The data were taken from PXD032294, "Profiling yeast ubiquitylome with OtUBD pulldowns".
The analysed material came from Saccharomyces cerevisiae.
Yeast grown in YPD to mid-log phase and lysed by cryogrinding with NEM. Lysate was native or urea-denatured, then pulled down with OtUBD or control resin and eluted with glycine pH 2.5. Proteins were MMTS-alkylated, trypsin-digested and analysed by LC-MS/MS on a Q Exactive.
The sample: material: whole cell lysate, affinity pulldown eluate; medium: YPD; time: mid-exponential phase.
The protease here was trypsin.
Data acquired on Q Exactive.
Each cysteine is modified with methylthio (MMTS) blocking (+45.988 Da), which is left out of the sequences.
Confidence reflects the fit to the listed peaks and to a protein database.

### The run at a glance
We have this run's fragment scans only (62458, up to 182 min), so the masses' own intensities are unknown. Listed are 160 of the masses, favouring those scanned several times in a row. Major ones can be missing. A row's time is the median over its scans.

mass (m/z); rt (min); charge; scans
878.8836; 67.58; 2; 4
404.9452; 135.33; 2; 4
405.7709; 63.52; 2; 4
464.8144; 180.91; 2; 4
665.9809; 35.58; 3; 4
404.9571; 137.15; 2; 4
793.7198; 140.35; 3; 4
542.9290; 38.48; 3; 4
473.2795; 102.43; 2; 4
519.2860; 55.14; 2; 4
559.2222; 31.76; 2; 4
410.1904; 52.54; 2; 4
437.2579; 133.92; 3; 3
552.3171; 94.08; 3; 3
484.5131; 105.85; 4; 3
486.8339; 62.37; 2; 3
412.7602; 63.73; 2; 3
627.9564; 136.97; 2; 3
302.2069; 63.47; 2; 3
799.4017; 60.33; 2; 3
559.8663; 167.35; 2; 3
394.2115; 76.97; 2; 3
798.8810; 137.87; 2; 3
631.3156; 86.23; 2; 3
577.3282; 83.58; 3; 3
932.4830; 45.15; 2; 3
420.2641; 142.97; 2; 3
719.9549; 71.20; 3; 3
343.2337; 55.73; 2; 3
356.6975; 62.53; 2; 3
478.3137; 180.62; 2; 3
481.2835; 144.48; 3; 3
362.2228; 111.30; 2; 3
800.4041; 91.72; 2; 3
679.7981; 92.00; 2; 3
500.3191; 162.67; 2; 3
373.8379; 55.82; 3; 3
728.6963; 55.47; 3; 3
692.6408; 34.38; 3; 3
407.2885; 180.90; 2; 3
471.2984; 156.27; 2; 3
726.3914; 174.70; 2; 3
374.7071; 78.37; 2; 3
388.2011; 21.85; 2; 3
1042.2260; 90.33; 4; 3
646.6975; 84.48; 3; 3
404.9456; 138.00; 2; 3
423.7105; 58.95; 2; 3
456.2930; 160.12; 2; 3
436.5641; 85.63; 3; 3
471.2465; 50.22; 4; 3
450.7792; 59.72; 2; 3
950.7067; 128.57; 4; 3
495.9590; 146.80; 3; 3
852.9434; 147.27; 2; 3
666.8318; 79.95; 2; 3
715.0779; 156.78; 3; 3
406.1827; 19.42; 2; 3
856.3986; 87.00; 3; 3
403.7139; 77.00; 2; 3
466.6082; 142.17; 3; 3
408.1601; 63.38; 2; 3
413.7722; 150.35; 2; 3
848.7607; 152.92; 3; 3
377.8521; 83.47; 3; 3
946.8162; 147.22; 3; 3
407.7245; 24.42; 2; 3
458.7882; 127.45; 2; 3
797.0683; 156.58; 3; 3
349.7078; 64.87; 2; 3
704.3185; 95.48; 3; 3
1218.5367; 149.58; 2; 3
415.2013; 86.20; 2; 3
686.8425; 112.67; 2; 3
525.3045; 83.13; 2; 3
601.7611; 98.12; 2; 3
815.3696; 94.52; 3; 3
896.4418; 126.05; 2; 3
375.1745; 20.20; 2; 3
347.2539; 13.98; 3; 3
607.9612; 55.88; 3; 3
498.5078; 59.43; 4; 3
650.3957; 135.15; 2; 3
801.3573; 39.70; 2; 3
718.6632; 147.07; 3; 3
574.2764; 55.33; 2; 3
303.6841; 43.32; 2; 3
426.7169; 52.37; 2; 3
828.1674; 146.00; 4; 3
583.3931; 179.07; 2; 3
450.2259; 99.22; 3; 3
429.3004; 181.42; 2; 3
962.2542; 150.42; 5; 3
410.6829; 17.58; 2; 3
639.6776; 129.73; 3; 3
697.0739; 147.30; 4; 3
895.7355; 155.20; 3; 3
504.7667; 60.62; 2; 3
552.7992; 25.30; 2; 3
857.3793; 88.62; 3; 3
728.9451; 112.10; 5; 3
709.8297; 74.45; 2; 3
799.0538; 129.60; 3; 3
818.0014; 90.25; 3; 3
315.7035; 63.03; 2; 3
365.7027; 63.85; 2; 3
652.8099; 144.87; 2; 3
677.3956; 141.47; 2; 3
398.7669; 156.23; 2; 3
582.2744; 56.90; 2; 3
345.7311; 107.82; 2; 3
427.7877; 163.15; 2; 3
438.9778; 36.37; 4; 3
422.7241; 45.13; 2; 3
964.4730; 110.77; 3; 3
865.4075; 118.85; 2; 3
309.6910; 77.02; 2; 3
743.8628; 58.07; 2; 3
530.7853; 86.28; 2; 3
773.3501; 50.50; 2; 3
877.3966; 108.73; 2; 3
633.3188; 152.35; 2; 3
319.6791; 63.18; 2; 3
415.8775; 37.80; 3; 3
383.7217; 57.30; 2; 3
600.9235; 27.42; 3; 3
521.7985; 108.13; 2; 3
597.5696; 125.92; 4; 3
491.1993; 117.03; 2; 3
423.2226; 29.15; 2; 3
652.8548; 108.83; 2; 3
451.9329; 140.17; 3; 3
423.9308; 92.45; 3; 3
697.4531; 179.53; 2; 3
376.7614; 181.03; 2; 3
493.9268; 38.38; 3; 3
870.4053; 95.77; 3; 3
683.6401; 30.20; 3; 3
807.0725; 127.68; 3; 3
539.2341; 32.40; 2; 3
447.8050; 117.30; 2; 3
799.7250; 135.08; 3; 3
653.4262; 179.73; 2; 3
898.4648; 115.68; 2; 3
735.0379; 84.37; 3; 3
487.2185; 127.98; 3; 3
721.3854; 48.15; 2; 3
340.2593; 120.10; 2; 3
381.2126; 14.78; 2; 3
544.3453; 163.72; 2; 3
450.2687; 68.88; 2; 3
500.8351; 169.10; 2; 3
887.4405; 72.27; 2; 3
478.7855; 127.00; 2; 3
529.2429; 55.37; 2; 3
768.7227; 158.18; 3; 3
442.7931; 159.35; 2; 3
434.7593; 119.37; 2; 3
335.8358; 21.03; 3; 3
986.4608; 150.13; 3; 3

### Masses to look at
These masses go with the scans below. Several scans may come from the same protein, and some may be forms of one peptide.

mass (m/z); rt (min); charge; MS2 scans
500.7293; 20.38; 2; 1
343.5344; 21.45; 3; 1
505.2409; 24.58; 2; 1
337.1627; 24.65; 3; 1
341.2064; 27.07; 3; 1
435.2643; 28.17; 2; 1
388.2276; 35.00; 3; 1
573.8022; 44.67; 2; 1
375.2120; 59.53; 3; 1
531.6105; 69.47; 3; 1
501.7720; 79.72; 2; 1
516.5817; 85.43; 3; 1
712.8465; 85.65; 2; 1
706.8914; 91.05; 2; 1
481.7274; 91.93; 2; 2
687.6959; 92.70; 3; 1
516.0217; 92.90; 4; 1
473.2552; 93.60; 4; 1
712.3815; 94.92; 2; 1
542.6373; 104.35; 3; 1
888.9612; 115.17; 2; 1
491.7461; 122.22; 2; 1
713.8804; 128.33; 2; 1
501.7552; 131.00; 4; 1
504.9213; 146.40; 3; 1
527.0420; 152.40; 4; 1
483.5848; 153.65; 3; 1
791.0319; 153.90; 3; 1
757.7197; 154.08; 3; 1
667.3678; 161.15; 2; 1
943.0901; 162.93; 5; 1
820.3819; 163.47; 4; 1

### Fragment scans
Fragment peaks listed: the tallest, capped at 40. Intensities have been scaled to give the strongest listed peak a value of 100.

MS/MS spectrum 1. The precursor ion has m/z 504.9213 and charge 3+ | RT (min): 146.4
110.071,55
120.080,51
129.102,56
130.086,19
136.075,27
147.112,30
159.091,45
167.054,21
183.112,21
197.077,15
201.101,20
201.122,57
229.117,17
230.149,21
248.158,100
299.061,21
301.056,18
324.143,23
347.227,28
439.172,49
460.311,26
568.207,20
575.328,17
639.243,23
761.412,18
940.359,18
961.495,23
Peak identities:
110.071  imm. H
129.102  y1-H2O+
130.086  y1-NH3+
147.112  y1+
159.091  imm. W
201.122  a2+
229.117  b2+
230.149  y2-H2O+
248.158  y2+
324.143  internal-WH
347.227  y3+
439.172  internal-DWH
460.311  y4+
568.207  internal-DWHE
575.328  y5+
761.412  y6+
961.495  y8+
Likeliest peptide: LDWHEAWDIVTK
Confidence: almost certain, 99%

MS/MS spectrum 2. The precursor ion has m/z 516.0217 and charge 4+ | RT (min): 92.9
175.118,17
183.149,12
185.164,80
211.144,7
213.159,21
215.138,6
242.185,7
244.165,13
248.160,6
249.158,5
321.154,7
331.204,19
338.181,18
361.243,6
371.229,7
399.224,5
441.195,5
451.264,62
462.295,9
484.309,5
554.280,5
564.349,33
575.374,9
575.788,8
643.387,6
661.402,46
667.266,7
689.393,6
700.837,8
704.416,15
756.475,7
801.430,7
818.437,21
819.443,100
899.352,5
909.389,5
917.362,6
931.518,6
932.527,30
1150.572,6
Peak identities:
175.118  y1+
242.185  b2+
321.154  y2-NH3+
331.204  y5++
338.181  y2+
371.229  b3+
451.264  y3+
484.309  b4+
564.349  y4+
575.788  b10++
661.402  y5+
667.266  internal-PSHSEE
700.837  b12++
1150.572  b10+
Likeliest peptide: LKELPSHSEEYSPLLYR
Confidence: almost certain, 99%
Likely interfering peptide: VLDELTLTK [z=2] - b2+ 213.159, y2+ 248.160, y3+ 361.243, y5+ 575.374, y6+ 704.416, y7+ 819.443, y8+ 932.527

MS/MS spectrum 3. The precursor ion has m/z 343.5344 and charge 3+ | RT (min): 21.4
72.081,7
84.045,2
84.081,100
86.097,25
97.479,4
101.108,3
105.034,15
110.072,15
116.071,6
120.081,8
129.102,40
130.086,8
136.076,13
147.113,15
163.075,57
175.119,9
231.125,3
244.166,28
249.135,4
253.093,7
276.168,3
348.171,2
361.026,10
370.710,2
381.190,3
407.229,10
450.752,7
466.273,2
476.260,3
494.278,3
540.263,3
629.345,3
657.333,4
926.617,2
Peak identities:
84.081  imm. K-NH3
86.097  imm. L/I
101.108  a1+
110.072  imm. H
129.102  y1-H2O+
130.086  y1-NH3+
136.076  imm. Y
147.113  y1+
244.166  y2+
249.135  b2-NH3+
381.190  b3+
407.229  y3+
450.752  y7++
Likeliest peptide: KHDKLYPK
Confidence: almost certain, 99%

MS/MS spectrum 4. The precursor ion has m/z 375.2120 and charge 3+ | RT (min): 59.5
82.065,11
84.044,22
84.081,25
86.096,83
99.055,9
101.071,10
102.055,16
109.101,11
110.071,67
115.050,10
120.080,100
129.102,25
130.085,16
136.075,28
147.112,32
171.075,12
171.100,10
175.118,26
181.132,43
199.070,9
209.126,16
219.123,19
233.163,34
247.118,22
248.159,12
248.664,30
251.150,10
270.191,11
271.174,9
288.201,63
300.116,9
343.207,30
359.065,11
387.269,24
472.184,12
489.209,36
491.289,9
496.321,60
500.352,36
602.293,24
Peak identities:
84.044  imm. E-H2O
86.096  imm. L/I
102.055  imm. E
175.118  y1+
270.191  b2+
343.207  y3+
Likeliest peptide: LRIPGEDPAR
Confidence: highly likely, 85%
Not ruled out: none of these [less likely, 15%]

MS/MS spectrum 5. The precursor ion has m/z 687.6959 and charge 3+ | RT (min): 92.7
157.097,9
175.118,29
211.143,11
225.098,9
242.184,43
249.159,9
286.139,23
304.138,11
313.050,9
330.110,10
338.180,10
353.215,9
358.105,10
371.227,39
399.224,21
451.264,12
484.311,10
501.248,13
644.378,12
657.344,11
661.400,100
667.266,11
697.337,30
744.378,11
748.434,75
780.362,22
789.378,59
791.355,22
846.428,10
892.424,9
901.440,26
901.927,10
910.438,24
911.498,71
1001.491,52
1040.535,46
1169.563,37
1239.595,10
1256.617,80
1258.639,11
The same neutral mass as scan 2, at another charge and at about the same time. Recurring here: that scan's b2+, b3+, b4+, y1+, y2+, y3+ and y5+.
Peak identities:
175.118  y1+
211.143  internal-LP
225.098  internal-SH
242.184  b2+
338.180  y2+
353.215  b3-H2O+
371.227  b3+
451.264  y3+
484.311  b4+
644.378  y5-NH3+
661.400  y5+
667.266  internal-PSHSEE
697.337  y11++
748.434  y6+
789.378  y13++
901.440  y15-H2O++
901.927  y15-NH3++
910.438  y15++
911.498  y7+
1040.535  y8+
1239.595  y10-NH3+
1256.617  y10+
Likeliest peptide: LKELPSHSEEYSPLLYR
Confidence: almost certain, 99%

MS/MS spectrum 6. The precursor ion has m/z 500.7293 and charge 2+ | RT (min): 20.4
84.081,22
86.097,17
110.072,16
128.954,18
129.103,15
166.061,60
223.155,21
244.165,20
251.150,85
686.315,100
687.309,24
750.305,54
Peak identities:
86.097  imm. L/I
110.072  imm. H
223.155  a2+
251.150  b2+
686.315  y6-CH4SO+
750.305  y6+
Likeliest peptide: LHPM[+15.9949]DSER
Confidence: about even, 60%
Not ruled out: none of these [about even, 40%]

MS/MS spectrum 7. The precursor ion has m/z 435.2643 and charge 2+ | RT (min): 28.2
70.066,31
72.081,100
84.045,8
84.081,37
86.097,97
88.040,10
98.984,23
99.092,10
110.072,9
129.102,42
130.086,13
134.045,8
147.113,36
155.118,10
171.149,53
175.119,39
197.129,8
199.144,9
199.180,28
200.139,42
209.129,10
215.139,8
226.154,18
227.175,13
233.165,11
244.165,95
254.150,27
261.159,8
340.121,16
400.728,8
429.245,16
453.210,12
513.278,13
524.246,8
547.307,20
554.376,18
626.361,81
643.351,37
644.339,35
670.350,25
Peak identities:
70.066  imm. P
84.081  imm. K-NH3
86.097  imm. L/I
88.040  imm. D
129.102  y1-H2O+
130.086  y1-NH3+
147.113  y1+
199.180  a2+
226.154  y2-H2O+
227.175  b2+
244.165  y2+
626.361  b6+
643.351  y6+
Likeliest peptide: ILAGRDPK
Confidence: highly likely, 90%

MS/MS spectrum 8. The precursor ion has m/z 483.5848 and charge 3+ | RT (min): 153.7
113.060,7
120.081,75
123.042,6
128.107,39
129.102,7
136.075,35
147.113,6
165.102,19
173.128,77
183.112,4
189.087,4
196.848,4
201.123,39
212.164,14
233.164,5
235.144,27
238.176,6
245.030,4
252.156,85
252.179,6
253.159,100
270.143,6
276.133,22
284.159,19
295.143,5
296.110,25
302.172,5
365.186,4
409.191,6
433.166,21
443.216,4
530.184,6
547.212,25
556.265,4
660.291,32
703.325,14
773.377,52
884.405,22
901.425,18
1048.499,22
Peak identities:
120.081  imm. F
129.102  y1-H2O+
147.113  y1+
173.128  a2+
183.112  b2-H2O+
189.087  internal-TS
201.123  b2+
270.143  b3-H2O+
276.133  internal-FQ
284.159  internal-TSL-H2O
296.110  y2+
302.172  internal-TSL
433.166  y3+
530.184  y4-NH3+
547.212  y4+
660.291  y5+
773.377  y6+
884.405  y7-NH3+
901.425  y7+
1048.499  y8+
Likeliest peptide: VTSLFQLLNHCK
Confidence: almost certain, 99%

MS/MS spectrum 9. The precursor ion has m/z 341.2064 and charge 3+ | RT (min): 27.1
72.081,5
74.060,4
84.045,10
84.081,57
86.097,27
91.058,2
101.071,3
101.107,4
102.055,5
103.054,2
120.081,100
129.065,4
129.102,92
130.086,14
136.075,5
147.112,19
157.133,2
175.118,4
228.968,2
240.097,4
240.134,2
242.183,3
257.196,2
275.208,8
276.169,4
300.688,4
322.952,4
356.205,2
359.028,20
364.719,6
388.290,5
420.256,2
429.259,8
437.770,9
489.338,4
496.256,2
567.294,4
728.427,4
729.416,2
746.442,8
Peak identities:
74.060  y1++
84.045  imm. E-H2O
84.081  imm. K-NH3
86.097  imm. L/I
101.071  imm. Q
101.107  imm. K
102.055  imm. E
120.081  imm. F
129.102  y1-H2O+
130.086  y1-NH3+
147.112  y1+
242.183  internal-LK
257.196  y2-H2O+
275.208  y2+
276.169  b2+
300.688  y5-NH3++
364.719  y6-H2O++
388.290  y3+
429.259  y7-NH3++
437.770  y7++
489.338  y4+
728.427  y6-H2O+
729.416  y6-NH3+
746.442  y6+
Likeliest peptide: FKEQTLKK
Confidence: almost certain, 99%

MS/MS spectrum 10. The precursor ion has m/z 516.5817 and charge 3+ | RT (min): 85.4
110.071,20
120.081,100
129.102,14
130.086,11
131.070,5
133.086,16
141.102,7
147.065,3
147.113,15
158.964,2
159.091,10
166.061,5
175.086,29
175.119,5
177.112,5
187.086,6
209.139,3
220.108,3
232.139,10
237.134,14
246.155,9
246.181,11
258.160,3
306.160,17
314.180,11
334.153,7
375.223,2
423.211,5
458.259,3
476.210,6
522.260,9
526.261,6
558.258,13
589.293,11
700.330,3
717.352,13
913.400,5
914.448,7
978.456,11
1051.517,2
Peak identities:
110.071  imm. H
120.081  imm. F
129.102  y1-H2O+
130.086  y1-NH3+
147.113  y1+
159.091  imm. W
209.139  internal-VH-CO
237.134  internal-VH
246.181  y2+
306.160  a2+
334.153  b2+
375.223  y3+
423.211  internal-WVH
458.259  y4-CH4SO+
522.260  y4+
526.261  y9-CH4SO++
558.258  y9++
913.400  b7+
978.456  y8+
1051.517  y9-CH4SO+
Likeliest peptide: FWVHNDNLM[+15.9949]EVK
Confidence: almost certain, 99%

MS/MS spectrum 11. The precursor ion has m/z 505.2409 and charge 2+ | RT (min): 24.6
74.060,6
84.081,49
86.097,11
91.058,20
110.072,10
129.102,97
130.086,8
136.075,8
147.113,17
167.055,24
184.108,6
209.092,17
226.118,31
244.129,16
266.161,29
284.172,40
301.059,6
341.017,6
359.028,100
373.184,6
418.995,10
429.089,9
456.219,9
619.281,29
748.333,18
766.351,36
Peak identities:
84.081  imm. K-NH3
110.072  imm. H
129.102  y1-H2O+
130.086  y1-NH3+
136.075  imm. Y
147.113  y1+
226.118  b2-H2O+
244.129  b2+
266.161  y2-H2O+
284.172  y2+
373.184  b3-H2O+
456.219  y4+
619.281  y5+
766.351  y6+
Likeliest peptide: DKFYGDHK
Confidence: almost certain, 99%

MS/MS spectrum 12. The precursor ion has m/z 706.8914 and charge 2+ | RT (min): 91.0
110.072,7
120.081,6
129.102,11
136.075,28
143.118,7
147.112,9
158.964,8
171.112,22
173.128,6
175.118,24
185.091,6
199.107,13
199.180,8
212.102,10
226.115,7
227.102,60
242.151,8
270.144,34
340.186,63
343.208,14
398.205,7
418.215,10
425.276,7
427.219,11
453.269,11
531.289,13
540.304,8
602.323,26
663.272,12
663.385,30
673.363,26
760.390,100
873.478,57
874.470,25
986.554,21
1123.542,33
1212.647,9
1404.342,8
Peak identities:
171.112  internal-TP-CO
173.128  a2+
175.118  y1+
185.091  internal-SP
199.107  internal-TP
227.102  internal-PE
270.144  internal-TPA
340.186  internal-PEL
343.208  y3+
427.219  b4+
453.269  internal-PELI
531.289  y5+
540.304  b5+
602.323  y6+
673.363  y7+
760.390  y8+
873.478  y9+
986.554  y10+
1212.647  y12+
Likeliest peptide: ISPELISAASTPAR
Confidence: almost certain, 99%

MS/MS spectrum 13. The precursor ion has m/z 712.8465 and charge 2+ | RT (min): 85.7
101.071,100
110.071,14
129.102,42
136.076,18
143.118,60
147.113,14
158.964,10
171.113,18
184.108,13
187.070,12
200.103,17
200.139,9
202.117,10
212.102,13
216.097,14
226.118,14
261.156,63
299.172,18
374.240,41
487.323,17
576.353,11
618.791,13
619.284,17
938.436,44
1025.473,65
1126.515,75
Peak identities:
101.071  imm. Q
129.102  y1-H2O+
143.118  a2+
147.113  y1+
171.113  b2+
200.103  internal-AQ
216.097  internal-NT
261.156  y2+
299.172  b3+
374.240  y3+
487.323  y4+
618.791  y11-H2O++
619.284  y11-NH3++
938.436  y8+
1025.473  y9+
1126.515  y10+
Likeliest peptide: VAQTSSCNTLLNK
Confidence: almost certain, 99%

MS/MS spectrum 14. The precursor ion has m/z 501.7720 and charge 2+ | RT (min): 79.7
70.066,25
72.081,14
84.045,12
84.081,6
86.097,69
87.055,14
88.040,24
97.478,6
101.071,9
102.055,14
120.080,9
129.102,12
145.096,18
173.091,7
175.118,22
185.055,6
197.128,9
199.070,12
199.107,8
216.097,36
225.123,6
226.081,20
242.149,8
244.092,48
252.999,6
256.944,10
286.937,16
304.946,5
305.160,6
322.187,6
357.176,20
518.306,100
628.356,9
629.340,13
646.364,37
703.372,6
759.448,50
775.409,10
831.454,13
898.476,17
Peak identities:
70.066  imm. P
72.081  imm. V
84.045  imm. E-H2O
86.097  imm. L/I
87.055  a1+
101.071  imm. Q
102.055  imm. E
120.080  imm. F
175.118  y1+
197.128  internal-PV
216.097  a2+
226.081  b2-H2O+
242.149  internal-LQ
244.092  b2+
305.160  y2-NH3+
322.187  y2+
357.176  b3+
518.306  y4+
629.340  y5-NH3+
646.364  y5+
759.448  y6+
Likeliest peptide: NELQPVFR
Confidence: almost certain, 99%

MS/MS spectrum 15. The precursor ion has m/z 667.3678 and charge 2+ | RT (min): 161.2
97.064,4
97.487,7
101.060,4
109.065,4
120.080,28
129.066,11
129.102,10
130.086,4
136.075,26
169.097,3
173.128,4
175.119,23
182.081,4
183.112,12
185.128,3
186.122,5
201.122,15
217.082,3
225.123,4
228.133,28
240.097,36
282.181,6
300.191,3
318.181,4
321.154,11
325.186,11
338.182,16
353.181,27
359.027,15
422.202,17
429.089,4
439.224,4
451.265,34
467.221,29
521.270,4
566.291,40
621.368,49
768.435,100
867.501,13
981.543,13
Peak identities:
120.080  imm. F
136.075  imm. Y
175.119  y1+
228.133  internal-LN
240.097  b2+
318.181  internal-FGI
321.154  y2-NH3+
325.186  a3+
338.182  y2+
353.181  b3+
451.265  y3+
467.221  b4+
566.291  b5+
621.368  y5+
768.435  y6+
867.501  y7+
981.543  y8+
Likeliest peptide: [-17.0265]-QQLNVFGIIYR
Confidence: almost certain, 99%

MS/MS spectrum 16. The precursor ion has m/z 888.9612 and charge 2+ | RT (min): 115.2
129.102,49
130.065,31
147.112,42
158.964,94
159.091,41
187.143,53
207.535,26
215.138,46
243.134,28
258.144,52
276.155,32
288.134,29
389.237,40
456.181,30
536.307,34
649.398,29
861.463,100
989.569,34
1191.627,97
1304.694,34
Peak identities:
129.102  y1-H2O+
147.112  y1+
159.091  imm. W
215.138  internal-LE-CO
243.134  internal-LE
258.144  y2-H2O+
276.155  y2+
288.134  b2+
389.237  y3+
456.181  b4-NH3+
536.307  y4+
649.398  y5+
861.463  y7+
989.569  y8+
1191.627  y10+
1304.694  y11+
Likeliest peptide: WTGQLSDKPDIFLEK
Confidence: almost certain, 99%

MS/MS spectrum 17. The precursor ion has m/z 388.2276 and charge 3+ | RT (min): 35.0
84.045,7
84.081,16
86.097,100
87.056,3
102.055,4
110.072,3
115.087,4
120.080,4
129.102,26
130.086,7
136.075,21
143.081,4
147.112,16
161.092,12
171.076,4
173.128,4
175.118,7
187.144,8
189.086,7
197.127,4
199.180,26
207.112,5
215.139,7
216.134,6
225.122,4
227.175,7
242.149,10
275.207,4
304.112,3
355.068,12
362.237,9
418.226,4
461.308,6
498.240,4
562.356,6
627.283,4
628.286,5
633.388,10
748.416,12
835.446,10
Peak identities:
84.081  imm. K-NH3
86.097  imm. L/I
129.102  y1-H2O+
130.086  y1-NH3+
147.112  y1+
161.092  internal-TS-CO
171.076  internal-TS-H2O
187.144  internal-LT-CO
189.086  internal-TS
197.127  internal-LT-H2O
199.180  a2+
215.139  internal-LT
216.134  internal-SK
227.175  b2+
275.207  y2+
304.112  internal-TSD
362.237  y3+
418.226  y8++
461.308  y4+
562.356  y5+
633.388  y6+
748.416  y7+
835.446  y8+
Likeliest peptide: ILTSDATVSKK
Confidence: about even, 50%
Not ruled out: IITSDATVSKK [about even, 50%]
The I/L forms fit the peaks equally well.

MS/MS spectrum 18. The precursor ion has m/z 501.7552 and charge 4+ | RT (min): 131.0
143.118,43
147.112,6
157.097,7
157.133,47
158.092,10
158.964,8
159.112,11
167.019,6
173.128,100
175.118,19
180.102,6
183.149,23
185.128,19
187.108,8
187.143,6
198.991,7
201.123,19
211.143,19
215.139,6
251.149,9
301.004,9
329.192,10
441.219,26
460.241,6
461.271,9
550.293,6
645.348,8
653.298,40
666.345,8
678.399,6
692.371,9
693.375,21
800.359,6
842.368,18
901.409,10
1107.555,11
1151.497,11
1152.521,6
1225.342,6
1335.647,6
Peak identities:
158.092  y1-NH3+
173.128  a2+
175.118  y1+
201.123  b2+
441.219  y3+
653.298  y5+
800.359  y6+
901.409  y7+
1151.497  y9+
Likeliest peptide: SIAIAFLHSYTFPDHER
Confidence: highly likely, 90%

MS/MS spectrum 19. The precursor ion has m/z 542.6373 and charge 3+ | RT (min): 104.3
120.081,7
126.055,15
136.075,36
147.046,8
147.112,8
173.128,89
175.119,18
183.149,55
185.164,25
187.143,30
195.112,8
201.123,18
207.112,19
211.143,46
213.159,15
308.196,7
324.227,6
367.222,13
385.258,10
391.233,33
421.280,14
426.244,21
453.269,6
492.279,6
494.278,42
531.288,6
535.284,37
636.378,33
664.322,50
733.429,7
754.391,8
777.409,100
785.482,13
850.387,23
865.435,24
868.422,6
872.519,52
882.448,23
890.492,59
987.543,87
Peak identities:
175.119  y1+
367.222  y7++
426.244  y4+
535.284  b10-H2O++
636.378  y6+
733.429  y7+
Likeliest peptide: LAHLIDETPPLPGPR
Confidence: highly likely, 90%

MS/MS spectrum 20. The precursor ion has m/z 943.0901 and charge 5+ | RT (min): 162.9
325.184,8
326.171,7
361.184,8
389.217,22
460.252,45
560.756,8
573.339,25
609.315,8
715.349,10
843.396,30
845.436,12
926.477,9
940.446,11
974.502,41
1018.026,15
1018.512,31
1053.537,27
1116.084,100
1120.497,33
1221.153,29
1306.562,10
Peak identities: none
Likeliest peptide: unknown

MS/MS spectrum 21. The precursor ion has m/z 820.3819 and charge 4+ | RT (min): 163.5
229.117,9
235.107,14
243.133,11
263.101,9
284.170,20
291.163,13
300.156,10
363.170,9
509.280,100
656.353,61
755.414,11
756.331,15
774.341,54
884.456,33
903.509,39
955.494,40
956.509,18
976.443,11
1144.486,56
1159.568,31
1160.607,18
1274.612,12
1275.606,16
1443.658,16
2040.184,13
Peak identities: none
Likeliest peptide: unknown

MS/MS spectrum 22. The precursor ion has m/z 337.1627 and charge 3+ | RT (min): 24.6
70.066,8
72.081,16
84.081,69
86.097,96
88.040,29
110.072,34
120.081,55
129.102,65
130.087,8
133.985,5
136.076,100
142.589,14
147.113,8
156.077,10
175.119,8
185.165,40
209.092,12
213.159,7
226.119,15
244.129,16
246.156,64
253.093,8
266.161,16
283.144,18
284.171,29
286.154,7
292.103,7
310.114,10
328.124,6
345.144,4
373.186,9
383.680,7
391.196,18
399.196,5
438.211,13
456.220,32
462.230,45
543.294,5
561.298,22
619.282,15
Same neutral mass as scan 11, in a different charge state and at about the same time. Shared peaks include that scan's b2+, y1+, y2+, y4+ and y5+.
Peak identities:
84.081  imm. K-NH3
88.040  a1+
110.072  imm. H
120.081  imm. F
129.102  y1-H2O+
130.087  y1-NH3+
136.076  imm. Y
142.589  y2++
147.113  y1+
226.119  b2-H2O+
244.129  b2+
253.093  internal-DH
266.161  y2-H2O+
284.171  y2+
310.114  internal-GDH
373.186  b3-H2O+
383.680  y6++
391.196  b3+
399.196  y3+
438.211  y4-H2O+
456.220  y4+
619.282  y5+
Likeliest peptide: DKFYGDHK
Confidence: almost certain, 99%

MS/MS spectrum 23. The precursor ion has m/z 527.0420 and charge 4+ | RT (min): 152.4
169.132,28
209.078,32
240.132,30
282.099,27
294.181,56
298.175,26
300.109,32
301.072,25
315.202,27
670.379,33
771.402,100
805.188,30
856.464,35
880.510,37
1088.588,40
Peak identities:
294.181  y2+
670.379  b6+
771.402  y6+
880.510  b8+
1088.588  y9+
Likeliest peptide: IAEKLDPIHAFVSYNLFK
Confidence: highly likely, 90%

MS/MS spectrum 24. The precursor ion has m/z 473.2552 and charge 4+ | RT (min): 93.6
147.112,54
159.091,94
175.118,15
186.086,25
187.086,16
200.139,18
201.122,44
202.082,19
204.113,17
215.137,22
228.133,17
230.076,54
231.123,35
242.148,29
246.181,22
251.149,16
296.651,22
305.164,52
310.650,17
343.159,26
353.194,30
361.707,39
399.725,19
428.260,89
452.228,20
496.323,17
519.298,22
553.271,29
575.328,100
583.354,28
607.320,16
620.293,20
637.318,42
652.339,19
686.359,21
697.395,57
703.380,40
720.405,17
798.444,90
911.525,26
Peak identities:
147.112  y1+
159.091  imm. W
246.181  y2+
310.650  b5-NH3++
343.159  internal-LND
399.725  y7++
496.323  y4+
583.354  y5+
620.293  b5-NH3+
637.318  b5+
697.395  y6+
798.444  y7+
911.525  y8+
Likeliest peptide: KHGQWLNDLTNSHLVK
Confidence: almost certain, 99%

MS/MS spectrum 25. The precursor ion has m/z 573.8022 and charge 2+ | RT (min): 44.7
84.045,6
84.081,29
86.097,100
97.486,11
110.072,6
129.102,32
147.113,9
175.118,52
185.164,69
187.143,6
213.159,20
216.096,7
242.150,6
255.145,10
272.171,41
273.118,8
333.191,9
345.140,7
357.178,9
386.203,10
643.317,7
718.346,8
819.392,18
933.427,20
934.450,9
Peak identities: none
Likeliest peptide: unidentified

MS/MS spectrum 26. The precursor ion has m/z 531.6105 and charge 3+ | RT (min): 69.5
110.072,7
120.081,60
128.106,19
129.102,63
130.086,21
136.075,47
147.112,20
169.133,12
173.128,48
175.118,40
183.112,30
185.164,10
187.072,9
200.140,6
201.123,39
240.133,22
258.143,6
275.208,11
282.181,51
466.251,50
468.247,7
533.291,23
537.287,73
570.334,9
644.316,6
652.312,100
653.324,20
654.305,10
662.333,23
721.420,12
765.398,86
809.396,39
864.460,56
Peak identities:
120.081  b2-H2O++
129.102  y1-H2O+
130.086  y1-NH3+
147.112  y1+
240.133  b2-NH3+
258.143  y4-H2O++
275.208  y2+
466.251  b8++
468.247  b4-NH3+
533.291  y4+
644.316  y5-H2O+
653.324  b6-H2O+
654.305  b6-NH3+
662.333  y5+
809.396  y6+
Likeliest peptide: QKEVDALFEEEKK
Confidence: highly likely, 90%

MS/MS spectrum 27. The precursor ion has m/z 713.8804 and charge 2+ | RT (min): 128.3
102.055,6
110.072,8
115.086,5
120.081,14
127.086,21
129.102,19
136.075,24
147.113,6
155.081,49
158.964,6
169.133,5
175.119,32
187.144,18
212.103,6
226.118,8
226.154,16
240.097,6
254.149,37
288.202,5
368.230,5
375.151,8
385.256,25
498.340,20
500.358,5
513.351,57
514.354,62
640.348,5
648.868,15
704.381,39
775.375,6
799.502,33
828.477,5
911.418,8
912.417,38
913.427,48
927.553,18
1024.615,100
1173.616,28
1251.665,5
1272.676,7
Peak identities:
127.086  a2+
155.081  b2+
175.119  y1+
226.118  internal-PQ
226.154  a3+
254.149  b3+
288.202  y2+
368.230  y3-NH3+
385.256  y3+
498.340  y4+
799.502  y7+
911.418  b9-H2O+
927.553  y8+
1024.615  y9+
1173.616  y10+
1272.676  y11+
Likeliest peptide: GPVCPQSTILPLR
Confidence: almost certain, 99%

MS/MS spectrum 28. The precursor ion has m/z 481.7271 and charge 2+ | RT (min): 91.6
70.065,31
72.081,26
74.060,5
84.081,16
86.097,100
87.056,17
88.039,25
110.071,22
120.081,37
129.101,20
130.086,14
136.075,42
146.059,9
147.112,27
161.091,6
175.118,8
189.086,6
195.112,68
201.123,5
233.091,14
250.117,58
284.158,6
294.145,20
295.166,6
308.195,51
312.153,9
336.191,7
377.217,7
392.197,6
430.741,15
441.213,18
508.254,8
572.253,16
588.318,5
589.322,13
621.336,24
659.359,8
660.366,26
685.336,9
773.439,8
Peak identities:
84.081  imm. K-NH3
86.097  imm. L/I
87.056  a1+
120.081  imm. F
129.101  y1-H2O+
130.086  y1-NH3+
136.075  imm. Y
147.112  y1+
250.117  a2+
294.145  y2+
377.217  y3-CH4SO+
392.197  internal-LMF
441.213  y3+
508.254  y4-CH4SO+
572.253  y4+
621.336  y5-CH4SO+
685.336  y5+
Likeliest peptide: NYLMFM[+15.9949]K
Confidence: almost certain, 99%

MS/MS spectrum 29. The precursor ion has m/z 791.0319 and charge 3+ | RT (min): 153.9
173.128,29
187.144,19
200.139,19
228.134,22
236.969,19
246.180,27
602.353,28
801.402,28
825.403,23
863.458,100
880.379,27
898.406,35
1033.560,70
Peak identities:
200.139  internal-IN-CO
228.134  internal-IN
246.180  y2+
602.353  y5+
863.458  y7+
880.379  b7-H2O+
898.406  b7+
1033.560  y9+
Likeliest peptide: EYKDTNFYCQGINFINEVK
Confidence: highly likely, 90%

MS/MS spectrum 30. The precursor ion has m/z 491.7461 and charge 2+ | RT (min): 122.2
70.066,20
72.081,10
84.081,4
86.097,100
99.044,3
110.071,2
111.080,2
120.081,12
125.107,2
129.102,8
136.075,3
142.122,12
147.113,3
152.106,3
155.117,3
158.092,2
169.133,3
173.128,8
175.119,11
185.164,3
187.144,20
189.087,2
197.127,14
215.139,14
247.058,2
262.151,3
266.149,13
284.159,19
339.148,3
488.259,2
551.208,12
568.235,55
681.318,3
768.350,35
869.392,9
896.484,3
Peak identities:
70.066  imm. P
86.097  imm. L/I
120.081  imm. F
158.092  y1-NH3+
175.119  y1+
187.144  a2+
189.087  internal-TS
197.127  b2-H2O+
215.139  b2+
247.058  internal-PC
284.159  b3-H2O+
551.208  y4-NH3+
568.235  y4+
681.318  y5+
768.350  y6+
869.392  y7+
Likeliest peptide: LTSIPCFR
Confidence: almost certain, 99%

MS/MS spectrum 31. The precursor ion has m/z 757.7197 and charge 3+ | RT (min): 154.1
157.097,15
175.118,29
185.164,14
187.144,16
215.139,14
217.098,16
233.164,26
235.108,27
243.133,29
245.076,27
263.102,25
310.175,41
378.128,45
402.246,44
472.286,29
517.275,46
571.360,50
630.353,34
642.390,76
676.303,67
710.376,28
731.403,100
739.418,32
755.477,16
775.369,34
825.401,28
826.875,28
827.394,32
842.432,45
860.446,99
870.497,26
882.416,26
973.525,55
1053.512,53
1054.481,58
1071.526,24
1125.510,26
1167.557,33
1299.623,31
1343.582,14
Peak identities:
175.118  y1+
472.286  y4+
571.360  y5+
642.390  y6+
755.477  y7+
870.497  y8+
1125.510  b10+
Likeliest peptide: MGPFEEHSPILYDIAVTVPR
Confidence: highly likely, 90%

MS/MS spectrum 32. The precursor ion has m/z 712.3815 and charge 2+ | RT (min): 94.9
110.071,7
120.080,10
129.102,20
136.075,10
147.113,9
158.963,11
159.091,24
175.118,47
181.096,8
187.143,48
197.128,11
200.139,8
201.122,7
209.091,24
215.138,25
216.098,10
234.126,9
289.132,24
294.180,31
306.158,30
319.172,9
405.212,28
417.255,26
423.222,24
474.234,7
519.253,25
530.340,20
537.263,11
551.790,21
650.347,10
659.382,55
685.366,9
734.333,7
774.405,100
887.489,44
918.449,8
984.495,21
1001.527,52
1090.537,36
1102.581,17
Peak identities:
175.118  y1+
181.096  a2+
187.143  internal-LT-CO
197.128  internal-LT-H2O
209.091  b2+
215.138  internal-LT
216.098  internal-TN
294.180  a3+
405.212  b4-H2O+
417.255  y3+
423.222  b4+
519.253  b5-H2O+
530.340  y4+
537.263  b5+
551.790  y9++
650.347  b6+
659.382  y5+
774.405  y6+
887.489  y7+
984.495  y8-NH3+
1001.527  y8+
1102.581  y9+
Likeliest peptide: [-17.0265]-QPLTNIDEINKR
Confidence: almost certain, 99%

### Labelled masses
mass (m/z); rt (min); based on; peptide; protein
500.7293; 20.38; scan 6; LHPM[+15.9949]DSER (uncertain); MSH2, if the peptide is right
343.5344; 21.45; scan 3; KHDKLYPK; VTC2
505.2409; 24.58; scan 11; DKFYGDHK; TIM50
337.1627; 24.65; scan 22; DKFYGDHK; TIM50
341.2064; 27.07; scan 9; FKEQTLKK; VTC2
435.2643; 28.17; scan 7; ILAGRDPK; VTC2
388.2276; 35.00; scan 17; ILTSDATVSKK (I or L uncertain); ECM3 (or a close relative)
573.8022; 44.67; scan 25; unknown; -
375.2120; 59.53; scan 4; LRIPGEDPAR; RTT109
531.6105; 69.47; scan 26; QKEVDALFEEEKK; TIM50
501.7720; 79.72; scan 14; NELQPVFR; VTC2
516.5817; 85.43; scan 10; FWVHNDNLM[+15.9949]EVK; VTC2
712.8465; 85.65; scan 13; VAQTSSCNTLLNK; DSE3
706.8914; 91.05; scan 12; ISPELISAASTPAR; RTT109
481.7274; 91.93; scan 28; NYLMFM[+15.9949]K; TIM50
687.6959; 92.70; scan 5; LKELPSHSEEYSPLLYR; VTC2
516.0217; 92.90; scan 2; LKELPSHSEEYSPLLYR; VTC2
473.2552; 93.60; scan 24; KHGQWLNDLTNSHLVK; VTC2
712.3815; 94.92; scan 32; [-17.0265]-QPLTNIDEINKR; MSH2
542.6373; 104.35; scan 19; LAHLIDETPPLPGPR; RRD1
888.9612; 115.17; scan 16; WTGQLSDKPDIFLEK; VTC2
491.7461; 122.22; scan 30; LTSIPCFR; COX20
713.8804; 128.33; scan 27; GPVCPQSTILPLR; DSE3
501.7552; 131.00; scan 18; SIAIAFLHSYTFPDHER; OXP1
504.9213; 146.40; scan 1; LDWHEAWDIVTK; GPH1
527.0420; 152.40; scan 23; IAEKLDPIHAFVSYNLFK; TIM50
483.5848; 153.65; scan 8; VTSLFQLLNHCK; MSH2
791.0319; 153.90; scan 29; EYKDTNFYCQGINFINEVK; RRD1
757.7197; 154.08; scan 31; MGPFEEHSPILYDIAVTVPR; RRD1
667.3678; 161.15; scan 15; [-17.0265]-QQLNVFGIIYR; GPH1
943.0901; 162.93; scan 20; unknown; -
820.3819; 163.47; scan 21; unknown; -

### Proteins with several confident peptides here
- Scans 1 and 15: 2 peptides of Glycogen phosphorylase (GPH1, P06738). These scans cover residues 410-421 and 638-648 of its 902 residues.
- Scans 2, 3, 5, 7, 9, 10, 14, 16 and 24: 8 peptides of Vacuolar transporter chaperone complex subunit 2 (VTC2, P43585). These scans cover residues 131-138, 150-166, 208-219, 308-322, 359-366, 394-401, 500-515 and 644-651 of its 828 residues.
- Scans 4 and 12: 2 peptides of Histone acetyltransferase RTT109 (RTT109, Q07794). These scans cover residues 133-146 and 242-251 of its 436 residues.
- Scans 8 and 32: 2 peptides of DNA mismatch repair protein MSH2 (MSH2, P25847). These scans cover residues 335-346 and 360-371 of its 964 residues. Scan 6 may belong here too.
- Scans 11, 22, 23, 26 and 28: 4 peptides of Mitochondrial import inner membrane translocase subunit TIM50 (TIM50, Q02776). These scans cover residues 248-265, 364-371, 405-411 and 456-468 of its 476 residues.
- Scans 13 and 27: 2 peptides of Protein DSE3 (DSE3, Q08729). These scans cover residues 105-117 and 357-369 of its 430 residues.
- Scans 19, 29 and 31: 3 peptides of Serine/threonine-protein phosphatase 2A activator 1 (RRD1, P40454). These scans cover residues 77-91 and 241-279 of its 393 residues.